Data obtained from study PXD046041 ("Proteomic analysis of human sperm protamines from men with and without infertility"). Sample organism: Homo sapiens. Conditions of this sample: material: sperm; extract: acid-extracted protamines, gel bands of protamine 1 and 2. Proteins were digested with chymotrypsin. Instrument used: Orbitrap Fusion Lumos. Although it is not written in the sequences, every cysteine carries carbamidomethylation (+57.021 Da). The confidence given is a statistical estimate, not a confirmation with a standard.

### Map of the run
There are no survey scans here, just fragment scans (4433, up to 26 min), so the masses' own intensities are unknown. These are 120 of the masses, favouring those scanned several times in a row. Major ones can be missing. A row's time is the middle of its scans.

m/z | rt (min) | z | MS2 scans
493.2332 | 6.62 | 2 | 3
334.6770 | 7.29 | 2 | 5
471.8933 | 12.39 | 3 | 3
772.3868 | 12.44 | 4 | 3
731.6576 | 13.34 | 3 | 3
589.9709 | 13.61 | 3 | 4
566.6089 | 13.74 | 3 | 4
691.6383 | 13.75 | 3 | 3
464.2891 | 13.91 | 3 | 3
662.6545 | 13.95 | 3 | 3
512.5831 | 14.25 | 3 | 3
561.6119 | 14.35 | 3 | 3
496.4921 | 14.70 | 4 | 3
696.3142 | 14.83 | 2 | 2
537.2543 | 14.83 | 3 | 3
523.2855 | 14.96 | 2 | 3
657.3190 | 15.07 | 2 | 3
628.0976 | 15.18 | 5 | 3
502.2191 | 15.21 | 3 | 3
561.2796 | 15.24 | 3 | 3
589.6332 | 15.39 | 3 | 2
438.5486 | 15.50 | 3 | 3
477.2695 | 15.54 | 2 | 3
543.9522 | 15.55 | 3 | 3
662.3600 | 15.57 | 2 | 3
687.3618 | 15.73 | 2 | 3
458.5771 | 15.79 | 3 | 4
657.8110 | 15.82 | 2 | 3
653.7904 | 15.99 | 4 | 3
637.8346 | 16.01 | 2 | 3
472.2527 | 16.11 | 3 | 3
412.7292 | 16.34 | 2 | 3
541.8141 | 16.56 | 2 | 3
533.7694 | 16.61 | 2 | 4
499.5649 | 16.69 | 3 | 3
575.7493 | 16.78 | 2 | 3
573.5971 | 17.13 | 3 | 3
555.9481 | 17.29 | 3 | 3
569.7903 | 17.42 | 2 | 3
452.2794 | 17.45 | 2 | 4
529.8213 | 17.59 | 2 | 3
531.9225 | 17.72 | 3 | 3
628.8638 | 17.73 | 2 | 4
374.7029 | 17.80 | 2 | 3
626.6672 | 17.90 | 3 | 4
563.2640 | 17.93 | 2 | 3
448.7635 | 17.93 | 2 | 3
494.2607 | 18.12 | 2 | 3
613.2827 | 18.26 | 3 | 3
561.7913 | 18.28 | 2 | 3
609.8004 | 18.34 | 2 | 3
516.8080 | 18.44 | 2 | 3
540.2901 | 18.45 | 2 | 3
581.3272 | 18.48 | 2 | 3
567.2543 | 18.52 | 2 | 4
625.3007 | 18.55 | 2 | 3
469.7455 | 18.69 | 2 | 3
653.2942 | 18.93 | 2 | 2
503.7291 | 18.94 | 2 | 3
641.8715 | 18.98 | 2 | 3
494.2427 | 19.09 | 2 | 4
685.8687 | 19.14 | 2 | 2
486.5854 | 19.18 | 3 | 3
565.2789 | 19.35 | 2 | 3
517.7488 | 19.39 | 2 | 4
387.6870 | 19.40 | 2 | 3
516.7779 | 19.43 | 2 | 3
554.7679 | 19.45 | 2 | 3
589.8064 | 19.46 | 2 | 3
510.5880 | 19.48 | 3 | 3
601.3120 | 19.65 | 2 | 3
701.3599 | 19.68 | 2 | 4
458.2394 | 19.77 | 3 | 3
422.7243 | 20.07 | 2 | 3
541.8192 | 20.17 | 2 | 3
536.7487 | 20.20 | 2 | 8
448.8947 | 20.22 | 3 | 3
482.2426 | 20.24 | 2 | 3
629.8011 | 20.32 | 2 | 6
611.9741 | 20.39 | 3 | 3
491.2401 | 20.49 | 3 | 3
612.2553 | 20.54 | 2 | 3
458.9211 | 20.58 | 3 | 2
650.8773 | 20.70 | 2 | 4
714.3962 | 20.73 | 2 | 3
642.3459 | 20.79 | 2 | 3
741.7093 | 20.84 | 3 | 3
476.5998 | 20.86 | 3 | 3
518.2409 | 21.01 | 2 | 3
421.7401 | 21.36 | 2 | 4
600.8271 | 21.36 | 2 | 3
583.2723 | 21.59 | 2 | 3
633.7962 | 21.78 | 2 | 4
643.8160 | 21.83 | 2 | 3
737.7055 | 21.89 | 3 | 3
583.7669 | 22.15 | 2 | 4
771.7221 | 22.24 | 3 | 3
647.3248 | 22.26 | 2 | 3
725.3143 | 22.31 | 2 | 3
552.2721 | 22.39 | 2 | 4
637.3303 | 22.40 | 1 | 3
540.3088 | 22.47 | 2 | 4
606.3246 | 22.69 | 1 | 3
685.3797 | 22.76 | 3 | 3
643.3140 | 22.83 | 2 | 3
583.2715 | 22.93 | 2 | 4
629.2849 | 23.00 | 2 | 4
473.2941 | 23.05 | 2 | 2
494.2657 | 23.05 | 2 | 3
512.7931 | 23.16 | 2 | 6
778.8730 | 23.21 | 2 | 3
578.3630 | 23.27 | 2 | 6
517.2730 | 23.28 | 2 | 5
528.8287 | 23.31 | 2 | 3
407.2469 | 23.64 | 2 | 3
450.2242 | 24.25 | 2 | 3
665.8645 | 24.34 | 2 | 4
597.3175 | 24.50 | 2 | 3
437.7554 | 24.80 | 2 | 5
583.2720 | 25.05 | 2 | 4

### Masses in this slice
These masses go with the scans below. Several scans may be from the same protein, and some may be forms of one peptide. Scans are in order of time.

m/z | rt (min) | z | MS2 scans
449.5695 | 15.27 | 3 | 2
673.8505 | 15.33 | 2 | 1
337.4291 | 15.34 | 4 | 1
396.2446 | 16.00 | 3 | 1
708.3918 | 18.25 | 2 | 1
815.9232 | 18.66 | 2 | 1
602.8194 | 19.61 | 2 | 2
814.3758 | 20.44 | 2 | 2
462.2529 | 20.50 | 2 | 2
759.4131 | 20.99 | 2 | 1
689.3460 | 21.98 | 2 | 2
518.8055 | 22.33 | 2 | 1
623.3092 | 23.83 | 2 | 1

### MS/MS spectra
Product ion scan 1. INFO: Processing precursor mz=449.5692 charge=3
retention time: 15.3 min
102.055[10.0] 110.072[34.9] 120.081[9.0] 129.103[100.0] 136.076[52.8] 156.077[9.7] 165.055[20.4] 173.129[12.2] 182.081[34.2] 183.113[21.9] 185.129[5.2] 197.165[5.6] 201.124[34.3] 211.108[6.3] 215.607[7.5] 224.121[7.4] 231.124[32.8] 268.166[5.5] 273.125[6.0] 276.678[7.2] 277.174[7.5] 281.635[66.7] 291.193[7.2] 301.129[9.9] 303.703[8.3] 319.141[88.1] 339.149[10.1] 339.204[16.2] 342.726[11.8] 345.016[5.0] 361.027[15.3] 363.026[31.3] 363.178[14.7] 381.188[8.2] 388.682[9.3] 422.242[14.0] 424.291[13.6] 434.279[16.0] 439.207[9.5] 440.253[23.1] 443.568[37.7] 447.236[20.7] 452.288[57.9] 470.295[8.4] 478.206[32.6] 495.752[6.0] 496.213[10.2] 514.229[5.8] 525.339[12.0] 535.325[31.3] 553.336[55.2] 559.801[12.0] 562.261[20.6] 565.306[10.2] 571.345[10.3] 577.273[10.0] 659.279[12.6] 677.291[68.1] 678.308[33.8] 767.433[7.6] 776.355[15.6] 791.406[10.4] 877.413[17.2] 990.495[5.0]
Call: EVKITVDDKHY, confident, 99%
Fragment matches:
102.06,a(1)
110.07,imm H
136.08,imm Y
182.08,y(1)
201.12,a(2)
211.11,b(2)-H2O
215.61,y(3)-NH3 2+
224.12,y(3) 2+
273.13,y(4)-NH3 2+
277.17,b(5)-H2O 2+
281.64,y(4) 2+
301.13,y(2)-H2O
319.14,y(2)
339.15,y(5) 2+
339.20,b(3)-H2O
381.19,internal DKH
388.68,y(6) 2+
439.21,y(7) 2+
443.57,precursor-H2O 3+
447.24,y(3)
452.29,b(4)-H2O
470.30,b(4)
495.75,y(8) 2+
496.21,internal DDKH
553.34,b(5)-H2O
559.80,y(9) 2+
562.26,y(4)
571.35,b(5)
659.28,y(5)-H2O
677.29,y(5)
767.43,b(7)-H2O
776.36,y(6)
877.41,y(7)
990.50,y(8)

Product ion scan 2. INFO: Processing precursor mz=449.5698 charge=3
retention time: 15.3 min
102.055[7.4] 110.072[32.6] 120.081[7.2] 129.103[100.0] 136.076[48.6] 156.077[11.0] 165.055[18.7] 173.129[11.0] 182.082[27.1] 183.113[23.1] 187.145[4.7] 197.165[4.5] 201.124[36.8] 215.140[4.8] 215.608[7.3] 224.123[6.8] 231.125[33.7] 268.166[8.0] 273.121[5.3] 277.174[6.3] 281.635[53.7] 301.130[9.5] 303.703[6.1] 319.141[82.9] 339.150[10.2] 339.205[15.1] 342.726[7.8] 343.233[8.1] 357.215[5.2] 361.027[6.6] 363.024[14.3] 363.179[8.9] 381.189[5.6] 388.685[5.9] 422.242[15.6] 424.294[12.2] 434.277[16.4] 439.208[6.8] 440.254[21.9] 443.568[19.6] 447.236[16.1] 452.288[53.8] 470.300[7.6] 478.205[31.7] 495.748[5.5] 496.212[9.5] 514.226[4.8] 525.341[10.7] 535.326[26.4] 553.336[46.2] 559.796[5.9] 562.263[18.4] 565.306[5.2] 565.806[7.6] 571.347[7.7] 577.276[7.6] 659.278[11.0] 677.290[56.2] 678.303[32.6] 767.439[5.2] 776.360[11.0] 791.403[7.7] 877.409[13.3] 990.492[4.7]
Same precursor as scan 1 and at about the same time. The peaks in common include scan 1's y(5) 2+, y(6), y(6) 2+, y(7), y(7) 2+, y(8), y(8) 2+ and y(9) 2+.
Call: EVKITVDDKHY, confident, 99%
Fragment matches:
102.06,a(1)
110.07,imm H
136.08,imm Y
182.08,y(1)
187.15,internal IT-CO
201.12,a(2)
215.14,internal IT
215.61,y(3)-NH3 2+
224.12,y(3) 2+
273.12,y(4)-NH3 2+
277.17,b(5)-H2O 2+
281.64,y(4) 2+
301.13,y(2)-H2O
319.14,y(2)
339.15,y(5) 2+
339.21,b(3)-H2O
343.23,internal KIT
357.22,b(3)
381.19,internal DKH
388.69,y(6) 2+
439.21,y(7) 2+
443.57,precursor-H2O 3+
447.24,y(3)
452.29,b(4)-H2O
470.30,b(4)
495.75,y(8) 2+
553.34,b(5)-H2O
559.80,y(9) 2+
562.26,y(4)
571.35,b(5)
659.28,y(5)-H2O
677.29,y(5)
767.44,b(7)-H2O
776.36,y(6)
877.41,y(7)
990.49,y(8)

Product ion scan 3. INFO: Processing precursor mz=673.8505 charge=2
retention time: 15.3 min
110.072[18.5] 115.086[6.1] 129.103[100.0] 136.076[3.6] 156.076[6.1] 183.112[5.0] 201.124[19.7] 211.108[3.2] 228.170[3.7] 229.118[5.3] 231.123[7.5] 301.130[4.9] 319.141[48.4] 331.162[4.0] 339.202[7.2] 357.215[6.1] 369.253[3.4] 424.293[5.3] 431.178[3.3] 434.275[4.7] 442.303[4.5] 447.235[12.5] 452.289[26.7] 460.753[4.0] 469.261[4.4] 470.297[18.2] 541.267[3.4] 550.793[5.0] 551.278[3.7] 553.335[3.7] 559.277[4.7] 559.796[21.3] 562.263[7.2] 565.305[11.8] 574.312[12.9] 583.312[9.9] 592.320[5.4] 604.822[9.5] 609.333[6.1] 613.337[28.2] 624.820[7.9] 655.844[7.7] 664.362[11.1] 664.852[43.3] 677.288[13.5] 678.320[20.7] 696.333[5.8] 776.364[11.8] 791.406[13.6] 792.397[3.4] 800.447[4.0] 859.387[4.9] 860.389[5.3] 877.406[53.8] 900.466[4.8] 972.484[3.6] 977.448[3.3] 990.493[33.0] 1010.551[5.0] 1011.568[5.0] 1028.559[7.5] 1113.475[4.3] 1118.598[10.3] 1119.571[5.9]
The same neutral mass as scan 1, in a different charge state and at about the same time. Recurring here: that scan's y(2), y(3), y(4), y(5), y(6), y(7), y(8) and y(9) 2+.
Call: EVKITVDDKHY, confident, 99%
Fragment matches:
110.07,imm H
136.08,imm Y
201.12,a(2)
211.11,b(2)-H2O
228.17,internal VK
229.12,b(2)
301.13,y(2)-H2O
319.14,y(2)
339.20,b(3)-H2O
357.22,b(3)
431.18,internal TVDD
442.30,a(4)
447.24,y(3)
452.29,b(4)-H2O
470.30,b(4)
550.79,y(9)-H2O 2+
551.28,y(9)-NH3 2+
553.34,b(5)-H2O
559.80,y(9) 2+
562.26,y(4)
574.31,b(10)-H2O 2+
583.31,b(10) 2+
609.33,y(10) 2+
664.85,precursor-H2O 2+
677.29,y(5)
776.36,y(6)
859.39,y(7)-H2O
860.39,y(7)-NH3
877.41,y(7)
900.47,b(8)
972.48,y(8)-H2O
990.49,y(8)
1010.55,b(9)-H2O
1028.56,b(9)
1118.60,y(9)

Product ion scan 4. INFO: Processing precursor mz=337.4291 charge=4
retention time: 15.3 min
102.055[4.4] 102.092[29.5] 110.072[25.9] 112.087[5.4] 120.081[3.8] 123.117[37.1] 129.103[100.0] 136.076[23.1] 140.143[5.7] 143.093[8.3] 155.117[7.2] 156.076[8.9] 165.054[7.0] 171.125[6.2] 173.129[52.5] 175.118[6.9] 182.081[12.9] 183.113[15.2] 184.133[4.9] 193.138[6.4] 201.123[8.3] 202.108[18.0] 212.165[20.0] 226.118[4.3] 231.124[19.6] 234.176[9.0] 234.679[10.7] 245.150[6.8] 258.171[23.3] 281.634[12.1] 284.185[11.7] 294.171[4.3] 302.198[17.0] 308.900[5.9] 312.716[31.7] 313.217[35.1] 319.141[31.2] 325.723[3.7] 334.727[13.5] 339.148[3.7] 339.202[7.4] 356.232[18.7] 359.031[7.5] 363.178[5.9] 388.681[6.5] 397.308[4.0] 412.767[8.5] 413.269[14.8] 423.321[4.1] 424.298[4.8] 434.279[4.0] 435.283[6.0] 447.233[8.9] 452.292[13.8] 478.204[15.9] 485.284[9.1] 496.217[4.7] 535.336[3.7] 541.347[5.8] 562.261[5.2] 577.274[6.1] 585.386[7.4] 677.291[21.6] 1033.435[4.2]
Same neutral mass as scan 2, at another charge and at about the same time. Shared peaks include scan 2's y(1), y(2), y(3), y(4), y(4) 2+, y(5), y(5) 2+ and y(6) 2+.
Call: EVKITVDDKHY, confident, 99%
Fragment matches:
102.06,a(1)
110.07,imm H
136.08,imm Y
182.08,y(1)
201.12,a(2)
281.63,y(4) 2+
319.14,y(2)
339.15,y(5) 2+
339.20,b(3)-H2O
388.68,y(6) 2+
447.23,y(3)
496.22,internal DDKH
562.26,y(4)
677.29,y(5)

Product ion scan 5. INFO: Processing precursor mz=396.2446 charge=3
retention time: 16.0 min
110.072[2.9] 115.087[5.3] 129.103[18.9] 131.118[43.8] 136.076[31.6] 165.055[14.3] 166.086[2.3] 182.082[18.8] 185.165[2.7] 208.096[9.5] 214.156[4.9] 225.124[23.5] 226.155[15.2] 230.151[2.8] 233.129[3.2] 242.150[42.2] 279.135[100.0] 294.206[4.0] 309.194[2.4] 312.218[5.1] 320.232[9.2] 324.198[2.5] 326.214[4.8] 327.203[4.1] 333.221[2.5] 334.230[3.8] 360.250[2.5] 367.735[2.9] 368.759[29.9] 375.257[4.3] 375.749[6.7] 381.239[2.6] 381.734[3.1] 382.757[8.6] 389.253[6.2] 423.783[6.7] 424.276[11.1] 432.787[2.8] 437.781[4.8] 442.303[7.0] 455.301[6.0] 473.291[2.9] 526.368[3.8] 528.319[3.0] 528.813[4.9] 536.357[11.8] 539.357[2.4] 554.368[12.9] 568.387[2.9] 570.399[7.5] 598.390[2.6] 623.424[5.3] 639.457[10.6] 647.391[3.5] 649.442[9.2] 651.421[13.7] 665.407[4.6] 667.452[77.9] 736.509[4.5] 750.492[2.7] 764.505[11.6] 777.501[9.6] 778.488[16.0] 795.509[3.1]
Call: IQPKTKVIPY, probable, 85%
Fragment matches:
136.08,imm Y
182.08,y(1)
214.16,a(2)
225.12,b(2)-NH3
242.15,b(2)
279.14,y(2)
309.19,internal PKT-H2O
327.20,internal PKT
389.25,b(7)-H2O 2+
442.30,internal TKVI
455.30,internal PKTK
473.29,y(8) 2+
528.32,y(9)-H2O 2+
528.81,y(9)-NH3 2+
554.37,internal PKTKV
667.45,internal PKTKVI
777.50,b(7)-H2O
778.49,b(7)-NH3
795.51,b(7)

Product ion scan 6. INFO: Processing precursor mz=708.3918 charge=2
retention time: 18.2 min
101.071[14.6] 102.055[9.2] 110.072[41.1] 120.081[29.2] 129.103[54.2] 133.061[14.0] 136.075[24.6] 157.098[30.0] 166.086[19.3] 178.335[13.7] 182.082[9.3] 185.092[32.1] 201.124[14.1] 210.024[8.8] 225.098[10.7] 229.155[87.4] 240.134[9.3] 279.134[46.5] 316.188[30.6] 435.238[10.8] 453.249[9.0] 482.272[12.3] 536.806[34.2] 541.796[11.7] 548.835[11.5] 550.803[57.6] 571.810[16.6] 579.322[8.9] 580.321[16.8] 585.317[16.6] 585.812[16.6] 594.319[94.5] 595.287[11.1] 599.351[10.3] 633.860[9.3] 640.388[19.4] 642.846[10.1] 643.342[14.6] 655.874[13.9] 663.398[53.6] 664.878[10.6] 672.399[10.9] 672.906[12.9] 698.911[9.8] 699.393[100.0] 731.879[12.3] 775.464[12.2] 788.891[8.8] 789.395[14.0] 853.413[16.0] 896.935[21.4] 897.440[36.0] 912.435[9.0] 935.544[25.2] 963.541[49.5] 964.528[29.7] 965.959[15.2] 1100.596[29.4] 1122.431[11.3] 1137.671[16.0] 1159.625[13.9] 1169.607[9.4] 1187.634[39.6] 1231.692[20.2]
Call: SPPGLRGGQLHSPL, confident, 99%
Fragment matches:
101.07,imm Q
110.07,imm H
157.10,a(2)
185.09,b(2)
225.10,internal HS
229.16,y(2)
316.19,y(3)
435.24,y(4)-H2O
453.25,y(4)
482.27,b(10) 2+
541.80,b(11)-H2O 2+
550.80,b(11) 2+
585.32,b(12)-H2O 2+
594.32,b(12) 2+
642.85,b(13) 2+
643.34,b(13) 2+ iso1
655.87,y(13)-H2O 2+
664.88,y(13) 2+
699.39,precursor-H2O 2+
935.54,a(10)
963.54,b(10)
964.53,y(9)
1100.60,b(11)
1187.63,b(12)
1231.69,y(12)

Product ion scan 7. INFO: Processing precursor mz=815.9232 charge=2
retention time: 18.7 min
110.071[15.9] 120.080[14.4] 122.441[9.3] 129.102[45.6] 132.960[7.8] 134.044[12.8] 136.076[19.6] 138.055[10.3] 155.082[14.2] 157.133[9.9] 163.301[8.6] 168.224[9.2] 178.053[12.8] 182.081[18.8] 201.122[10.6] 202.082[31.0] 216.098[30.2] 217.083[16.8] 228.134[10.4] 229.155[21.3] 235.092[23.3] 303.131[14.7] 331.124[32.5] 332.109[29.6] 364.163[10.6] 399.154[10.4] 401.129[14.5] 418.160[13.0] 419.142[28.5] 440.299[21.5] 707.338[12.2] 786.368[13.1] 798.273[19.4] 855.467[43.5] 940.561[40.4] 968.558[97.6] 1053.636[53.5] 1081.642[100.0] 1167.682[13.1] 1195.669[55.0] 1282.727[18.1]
Call: ALVRPSSSGLINSNTD, confident, 99%
Fragment matches:
134.04,y(1)
157.13,a(2)
202.08,internal NS
216.10,internal NT
217.08,y(2)-H2O
228.13,internal IN
235.09,y(2)
303.13,internal SNT
331.12,y(3)-H2O
332.11,y(3)-NH3
418.16,y(4)-H2O
419.14,y(4)-NH3
440.30,b(4)
855.47,b(9)
940.56,a(10)
968.56,b(10)
1053.64,a(11)
1081.64,b(11)
1167.68,a(12)
1195.67,b(12)
1282.73,b(13)

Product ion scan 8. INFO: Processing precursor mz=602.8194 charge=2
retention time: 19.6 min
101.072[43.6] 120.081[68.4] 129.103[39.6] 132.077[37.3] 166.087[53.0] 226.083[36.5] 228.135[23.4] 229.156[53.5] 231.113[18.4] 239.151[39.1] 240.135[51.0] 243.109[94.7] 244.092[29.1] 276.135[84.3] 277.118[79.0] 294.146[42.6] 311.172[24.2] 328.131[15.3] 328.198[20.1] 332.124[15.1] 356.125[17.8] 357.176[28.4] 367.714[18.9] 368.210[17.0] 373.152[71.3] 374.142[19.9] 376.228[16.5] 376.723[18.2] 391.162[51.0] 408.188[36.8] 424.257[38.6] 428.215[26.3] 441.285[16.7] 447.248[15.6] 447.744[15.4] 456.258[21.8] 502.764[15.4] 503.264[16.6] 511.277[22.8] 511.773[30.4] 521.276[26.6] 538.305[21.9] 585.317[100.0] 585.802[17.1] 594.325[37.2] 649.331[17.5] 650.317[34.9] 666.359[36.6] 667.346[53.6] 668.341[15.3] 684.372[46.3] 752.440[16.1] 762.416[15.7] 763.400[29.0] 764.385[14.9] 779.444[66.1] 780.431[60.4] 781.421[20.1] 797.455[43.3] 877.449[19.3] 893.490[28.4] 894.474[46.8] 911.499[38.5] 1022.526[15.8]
Call: QKALNEINQF, confident, 99%
Fragment matches:
101.07,a(1)
120.08,imm F
166.09,y(1)
226.08,internal NE-H2O
228.14,internal LN
239.15,b(2)-H2O
240.14,b(2)-NH3
243.11,internal NQ
244.09,internal NE
276.14,y(2)-H2O
277.12,y(2)-NH3
294.15,y(2)
311.17,b(3)-NH3
328.20,b(3)
357.18,internal LNE
391.16,y(3)-NH3
408.19,y(3)
424.26,b(4)-NH3
428.22,internal ALNE
441.29,b(4)
447.25,b(8)-H2O 2+
447.74,b(8)-NH3 2+
456.26,b(8) 2+
503.26,y(4)-H2O
511.28,b(9)-H2O 2+
511.77,b(9)-NH3 2+
521.28,y(4)
538.31,b(5)-NH3
650.32,y(5)
666.36,b(6)-H2O
667.35,b(6)-NH3
684.37,b(6)
779.44,b(7)-H2O
780.43,b(7)-NH3
797.46,b(7)
877.45,y(7)
893.49,b(8)-H2O
894.47,b(8)-NH3
911.50,b(8)
1022.53,b(9)-NH3

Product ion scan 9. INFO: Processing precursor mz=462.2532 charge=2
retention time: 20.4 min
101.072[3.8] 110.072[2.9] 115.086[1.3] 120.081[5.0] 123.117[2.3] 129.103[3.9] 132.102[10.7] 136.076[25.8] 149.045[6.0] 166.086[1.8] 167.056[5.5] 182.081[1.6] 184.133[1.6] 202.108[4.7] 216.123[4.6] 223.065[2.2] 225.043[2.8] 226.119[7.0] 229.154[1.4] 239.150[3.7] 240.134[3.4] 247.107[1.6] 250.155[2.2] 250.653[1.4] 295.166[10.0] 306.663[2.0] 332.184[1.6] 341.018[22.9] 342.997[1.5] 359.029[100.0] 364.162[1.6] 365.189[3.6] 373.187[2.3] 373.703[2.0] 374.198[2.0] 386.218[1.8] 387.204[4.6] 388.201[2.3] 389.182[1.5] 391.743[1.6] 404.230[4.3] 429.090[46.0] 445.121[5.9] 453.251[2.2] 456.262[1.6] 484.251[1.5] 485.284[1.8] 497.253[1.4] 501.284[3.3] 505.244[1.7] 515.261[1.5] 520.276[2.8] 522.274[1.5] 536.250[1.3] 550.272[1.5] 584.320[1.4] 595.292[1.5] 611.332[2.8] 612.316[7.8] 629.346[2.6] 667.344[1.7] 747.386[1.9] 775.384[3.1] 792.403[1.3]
Call: QKFPQYL, confident, 99%
Fragment matches:
101.07,a(1)
120.08,imm F
132.10,y(1)
136.08,imm Y
239.15,b(2)-H2O
240.13,b(2)-NH3
295.17,y(2)
306.66,b(5)-NH3 2+
373.19,internal FPQ
386.22,b(3)-H2O
387.20,b(3)-NH3
389.18,internal PQY
404.23,b(3)
453.25,precursor-H2O 2+
484.25,b(4)-NH3
501.28,b(4)
520.28,y(4)
536.25,internal FPQY
611.33,b(5)-H2O
612.32,b(5)-NH3
629.35,b(5)
667.34,y(5)
775.38,b(6)-NH3
792.40,b(6)

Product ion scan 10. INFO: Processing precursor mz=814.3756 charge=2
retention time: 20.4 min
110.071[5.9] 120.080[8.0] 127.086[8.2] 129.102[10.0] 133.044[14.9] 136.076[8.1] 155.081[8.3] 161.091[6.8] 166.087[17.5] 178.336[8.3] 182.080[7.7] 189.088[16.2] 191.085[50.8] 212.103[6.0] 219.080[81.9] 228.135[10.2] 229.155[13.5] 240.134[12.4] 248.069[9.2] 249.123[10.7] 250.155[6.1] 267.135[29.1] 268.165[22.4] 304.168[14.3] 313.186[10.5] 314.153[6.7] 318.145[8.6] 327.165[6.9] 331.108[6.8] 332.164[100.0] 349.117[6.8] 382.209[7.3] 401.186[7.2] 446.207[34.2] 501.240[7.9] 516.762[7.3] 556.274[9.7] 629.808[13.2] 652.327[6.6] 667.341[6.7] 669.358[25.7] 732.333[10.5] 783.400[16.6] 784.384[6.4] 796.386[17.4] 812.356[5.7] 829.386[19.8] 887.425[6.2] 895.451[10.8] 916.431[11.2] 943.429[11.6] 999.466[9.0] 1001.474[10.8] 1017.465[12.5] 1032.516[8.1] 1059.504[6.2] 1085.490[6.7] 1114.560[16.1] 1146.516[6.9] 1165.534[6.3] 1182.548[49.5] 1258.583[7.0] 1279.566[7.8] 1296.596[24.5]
Call: M[Oxidation]AINPSKENLCSTF, confident, 99%
Fragment matches:
120.08,imm F
133.04,imm C(cam)
155.08,b(2)-CH4SO
161.09,internal ST-CO
166.09,y(1)
189.09,internal ST
191.09,a(2)
212.10,internal NP
219.08,b(2)
228.14,internal IN
248.07,internal CS
249.12,y(2)-H2O
267.14,y(2)
268.17,b(3)-CH4SO
304.17,a(3)
313.19,internal PSK
314.15,b(3)-H2O
331.11,internal CST-H2O
332.16,b(3)
349.12,internal CST
382.21,b(4)-CH4SO
446.21,b(4)
501.24,b(9) 2+
556.27,internal PSKEN
669.36,internal PSKENL
887.43,b(8)
1001.47,b(9)
1085.49,y(9)
1114.56,b(10)
1182.55,y(10)
1279.57,y(11)-NH3
1296.60,y(11)

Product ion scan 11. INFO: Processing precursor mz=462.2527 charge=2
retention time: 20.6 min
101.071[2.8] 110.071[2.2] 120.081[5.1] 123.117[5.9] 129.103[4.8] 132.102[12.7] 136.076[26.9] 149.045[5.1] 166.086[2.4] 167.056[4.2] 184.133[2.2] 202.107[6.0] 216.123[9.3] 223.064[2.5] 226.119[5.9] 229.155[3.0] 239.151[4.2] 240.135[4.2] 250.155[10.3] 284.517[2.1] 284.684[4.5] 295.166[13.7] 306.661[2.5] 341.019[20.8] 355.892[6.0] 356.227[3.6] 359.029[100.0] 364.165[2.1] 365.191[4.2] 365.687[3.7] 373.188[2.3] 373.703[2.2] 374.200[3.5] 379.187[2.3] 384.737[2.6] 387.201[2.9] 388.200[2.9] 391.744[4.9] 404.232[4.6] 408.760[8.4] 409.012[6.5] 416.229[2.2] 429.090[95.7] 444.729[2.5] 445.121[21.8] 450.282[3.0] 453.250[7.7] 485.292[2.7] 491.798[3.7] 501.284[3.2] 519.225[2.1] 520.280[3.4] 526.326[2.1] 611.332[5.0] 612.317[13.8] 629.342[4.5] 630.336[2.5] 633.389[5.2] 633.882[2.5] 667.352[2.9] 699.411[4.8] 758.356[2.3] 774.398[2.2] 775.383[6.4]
The same precursor as scan 9 and at about the same time. The peaks in common include scan 9's b(3), b(4), b(5), y(1), y(2), y(4) and y(5).
Call: QKFPQYL, confident, 99%
Fragment matches:
101.07,a(1)
120.08,imm F
132.10,y(1)
136.08,imm Y
239.15,b(2)-H2O
240.14,b(2)-NH3
295.17,y(2)
306.66,b(5)-NH3 2+
373.19,internal FPQ
387.20,b(3)-NH3
388.20,b(6)-NH3 2+
404.23,b(3)
453.25,precursor-H2O 2+
501.28,b(4)
520.28,y(4)
611.33,b(5)-H2O
612.32,b(5)-NH3
629.34,b(5)
667.35,y(5)
774.40,b(6)-H2O
775.38,b(6)-NH3

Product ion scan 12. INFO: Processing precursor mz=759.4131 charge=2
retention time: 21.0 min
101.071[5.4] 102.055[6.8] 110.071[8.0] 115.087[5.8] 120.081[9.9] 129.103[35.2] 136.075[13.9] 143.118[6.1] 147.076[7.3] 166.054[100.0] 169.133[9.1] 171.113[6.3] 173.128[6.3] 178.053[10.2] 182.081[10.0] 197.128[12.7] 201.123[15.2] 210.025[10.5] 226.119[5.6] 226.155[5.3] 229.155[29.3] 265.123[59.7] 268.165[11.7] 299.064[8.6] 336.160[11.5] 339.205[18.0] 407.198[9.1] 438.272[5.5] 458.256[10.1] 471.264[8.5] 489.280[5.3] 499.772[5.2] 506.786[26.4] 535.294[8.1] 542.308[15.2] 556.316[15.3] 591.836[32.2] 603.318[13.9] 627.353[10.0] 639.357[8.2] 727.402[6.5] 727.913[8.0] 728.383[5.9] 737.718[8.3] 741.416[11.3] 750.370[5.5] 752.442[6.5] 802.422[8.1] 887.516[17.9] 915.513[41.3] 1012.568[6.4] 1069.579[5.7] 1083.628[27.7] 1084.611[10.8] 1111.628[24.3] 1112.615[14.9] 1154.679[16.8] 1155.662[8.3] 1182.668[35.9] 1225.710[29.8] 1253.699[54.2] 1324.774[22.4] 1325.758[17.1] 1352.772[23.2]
Call: LGPGASRIYPVAAVM[Oxidation], confident, 99%
Fragment matches:
102.06,y(1)-CH4SO
136.08,imm Y
143.12,a(2)
166.05,y(1)
169.13,internal PV-CO
171.11,b(2)
197.13,internal PV
201.12,y(2)-CH4SO
226.12,internal PGA
265.12,y(2)
268.17,b(3)
336.16,y(3)
339.21,internal PVAA
407.20,y(4)
438.27,internal PVAAV
458.26,b(9) 2+
506.79,b(10) 2+
556.32,b(11) 2+
591.84,b(12) 2+
603.32,y(6)
627.35,b(13) 2+
639.36,b(7)
752.44,b(8)
887.52,a(9)
915.51,b(9)
1012.57,b(10)
1083.63,a(11)
1111.63,b(11)
1182.67,b(12)
1225.71,a(13)
1253.70,b(13)
1324.77,a(14)
1352.77,b(14)

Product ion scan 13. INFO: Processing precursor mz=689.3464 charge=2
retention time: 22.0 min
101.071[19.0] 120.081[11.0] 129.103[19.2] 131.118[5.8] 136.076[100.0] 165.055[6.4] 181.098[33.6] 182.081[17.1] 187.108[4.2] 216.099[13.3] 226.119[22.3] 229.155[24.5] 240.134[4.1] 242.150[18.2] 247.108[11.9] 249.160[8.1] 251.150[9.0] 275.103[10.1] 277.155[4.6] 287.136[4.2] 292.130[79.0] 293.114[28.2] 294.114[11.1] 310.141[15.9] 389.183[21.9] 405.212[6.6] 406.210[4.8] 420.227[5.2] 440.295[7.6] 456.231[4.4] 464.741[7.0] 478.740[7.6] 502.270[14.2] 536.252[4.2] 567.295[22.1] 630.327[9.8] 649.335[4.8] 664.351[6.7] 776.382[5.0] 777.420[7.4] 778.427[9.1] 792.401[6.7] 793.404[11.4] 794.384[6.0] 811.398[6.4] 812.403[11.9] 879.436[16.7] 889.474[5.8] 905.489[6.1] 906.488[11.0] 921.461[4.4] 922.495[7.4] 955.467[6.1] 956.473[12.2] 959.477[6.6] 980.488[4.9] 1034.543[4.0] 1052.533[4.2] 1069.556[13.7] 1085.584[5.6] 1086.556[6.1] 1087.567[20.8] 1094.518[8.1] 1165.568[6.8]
Call: YQKFPQYLQY, confident, 99%
Fragment matches:
101.07,imm Q
120.08,imm F
136.08,imm Y
182.08,y(1)
226.12,internal PQ
242.15,internal LQ
249.16,internal YL-CO
275.10,b(2)-NH3
277.16,internal YL
292.13,b(2)
293.11,y(2)-NH3
310.14,y(2)
389.18,internal PQY
405.21,y(3)-H2O
420.23,b(3)
502.27,internal PQYL
536.25,internal FPQY
567.30,b(4)
630.33,internal PQYLQ
664.35,b(5)
792.40,b(6)
794.38,y(6)-NH3
811.40,y(6)
955.47,b(7)
1086.56,y(8)

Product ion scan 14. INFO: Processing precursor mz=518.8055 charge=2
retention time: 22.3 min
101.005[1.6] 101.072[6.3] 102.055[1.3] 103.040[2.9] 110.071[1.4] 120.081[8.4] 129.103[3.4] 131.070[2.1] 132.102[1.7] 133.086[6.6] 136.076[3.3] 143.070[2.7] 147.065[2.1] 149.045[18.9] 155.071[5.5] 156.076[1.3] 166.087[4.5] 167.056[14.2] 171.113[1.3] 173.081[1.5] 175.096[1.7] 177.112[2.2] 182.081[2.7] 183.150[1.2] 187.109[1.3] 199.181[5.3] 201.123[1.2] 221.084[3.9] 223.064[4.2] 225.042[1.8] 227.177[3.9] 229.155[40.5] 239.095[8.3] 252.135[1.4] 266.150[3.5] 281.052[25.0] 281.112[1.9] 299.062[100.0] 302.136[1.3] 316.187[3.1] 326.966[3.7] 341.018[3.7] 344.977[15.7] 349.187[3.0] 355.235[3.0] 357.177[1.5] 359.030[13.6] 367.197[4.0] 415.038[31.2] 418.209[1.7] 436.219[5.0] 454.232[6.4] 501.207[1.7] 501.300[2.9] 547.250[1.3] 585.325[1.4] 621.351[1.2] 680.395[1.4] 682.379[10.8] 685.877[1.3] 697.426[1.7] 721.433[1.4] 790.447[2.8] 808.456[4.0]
Call: LLQPPATSPL, confident, 99%
Fragment matches:
101.07,imm Q
132.10,y(1)
199.18,a(2)
227.18,b(2)
229.16,y(2)
316.19,y(3)
355.24,b(3)
585.33,y(6)
682.38,y(7)
790.45,b(8)-H2O
808.46,b(8)

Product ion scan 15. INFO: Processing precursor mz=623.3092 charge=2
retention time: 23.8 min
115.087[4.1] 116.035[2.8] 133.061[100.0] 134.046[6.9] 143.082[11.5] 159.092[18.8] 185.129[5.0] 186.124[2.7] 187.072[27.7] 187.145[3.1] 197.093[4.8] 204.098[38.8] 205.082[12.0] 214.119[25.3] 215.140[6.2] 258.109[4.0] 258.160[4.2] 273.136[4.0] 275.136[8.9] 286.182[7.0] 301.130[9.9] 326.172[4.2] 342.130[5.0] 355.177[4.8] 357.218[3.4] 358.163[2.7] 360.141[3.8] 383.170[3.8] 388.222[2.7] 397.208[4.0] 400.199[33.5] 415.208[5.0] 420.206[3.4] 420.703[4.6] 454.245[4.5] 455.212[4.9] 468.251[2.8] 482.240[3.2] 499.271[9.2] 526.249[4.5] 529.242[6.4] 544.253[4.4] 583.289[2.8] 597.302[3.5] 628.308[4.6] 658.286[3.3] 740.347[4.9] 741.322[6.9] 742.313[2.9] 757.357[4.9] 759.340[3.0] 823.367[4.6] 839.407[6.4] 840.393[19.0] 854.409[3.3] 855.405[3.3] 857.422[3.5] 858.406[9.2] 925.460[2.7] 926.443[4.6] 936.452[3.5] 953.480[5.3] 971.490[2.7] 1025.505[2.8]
Call: WAQEITELAQG, probable, 90%
Fragment matches:
159.09,imm W
187.07,y(2)-NH3
204.10,y(2)
258.11,y(3)-NH3
275.14,y(3)
388.22,y(4)
628.31,b(5)
840.39,b(7)-H2O
858.41,b(7)
953.48,b(8)-H2O
971.49,b(8)
1025.51,b(9)-NH3

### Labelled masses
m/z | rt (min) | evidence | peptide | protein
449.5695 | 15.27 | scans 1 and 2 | EVKITVDDKHY | CSN1S2 of Bos taurus, a contaminant
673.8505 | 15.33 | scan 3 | EVKITVDDKHY | CSN1S2 of Bos taurus, a contaminant
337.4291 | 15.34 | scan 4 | EVKITVDDKHY | CSN1S2 of Bos taurus, a contaminant
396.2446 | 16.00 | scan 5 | IQPKTKVIPY | CSN1S2 of Bos taurus, a contaminant
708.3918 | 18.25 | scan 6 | SPPGLRGGQLHSPL | FAM209A
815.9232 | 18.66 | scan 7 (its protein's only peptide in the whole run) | ALVRPSSSGLINSNTD | CT83 (rests on one peptide)
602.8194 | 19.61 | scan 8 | QKALNEINQF | CSN1S2 of Bos taurus, a contaminant
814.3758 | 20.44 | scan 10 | M[Oxidation]AINPSKENLCSTF | CSN1S2 of Bos taurus, a contaminant
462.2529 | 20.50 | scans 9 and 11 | QKFPQYL | CSN1S2 of Bos taurus, a contaminant
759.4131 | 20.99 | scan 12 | LGPGASRIYPVAAVM[Oxidation] | TMEM89
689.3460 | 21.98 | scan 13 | YQKFPQYLQY | CSN1S2 of Bos taurus, a contaminant
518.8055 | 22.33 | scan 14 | LLQPPATSPL | SPATA32
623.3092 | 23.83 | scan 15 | WAQEITELAQG | -

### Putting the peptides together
- Scans 1, 2, 3, 4, 5, 8, 9, 10, 11 and 13: 6 peptides of Alpha-S2-casein (CSN1S2, P02663, Bos taurus), a common contaminant. These scans cover residues 41-54, 83-113 and 209-218 of its 222 residues.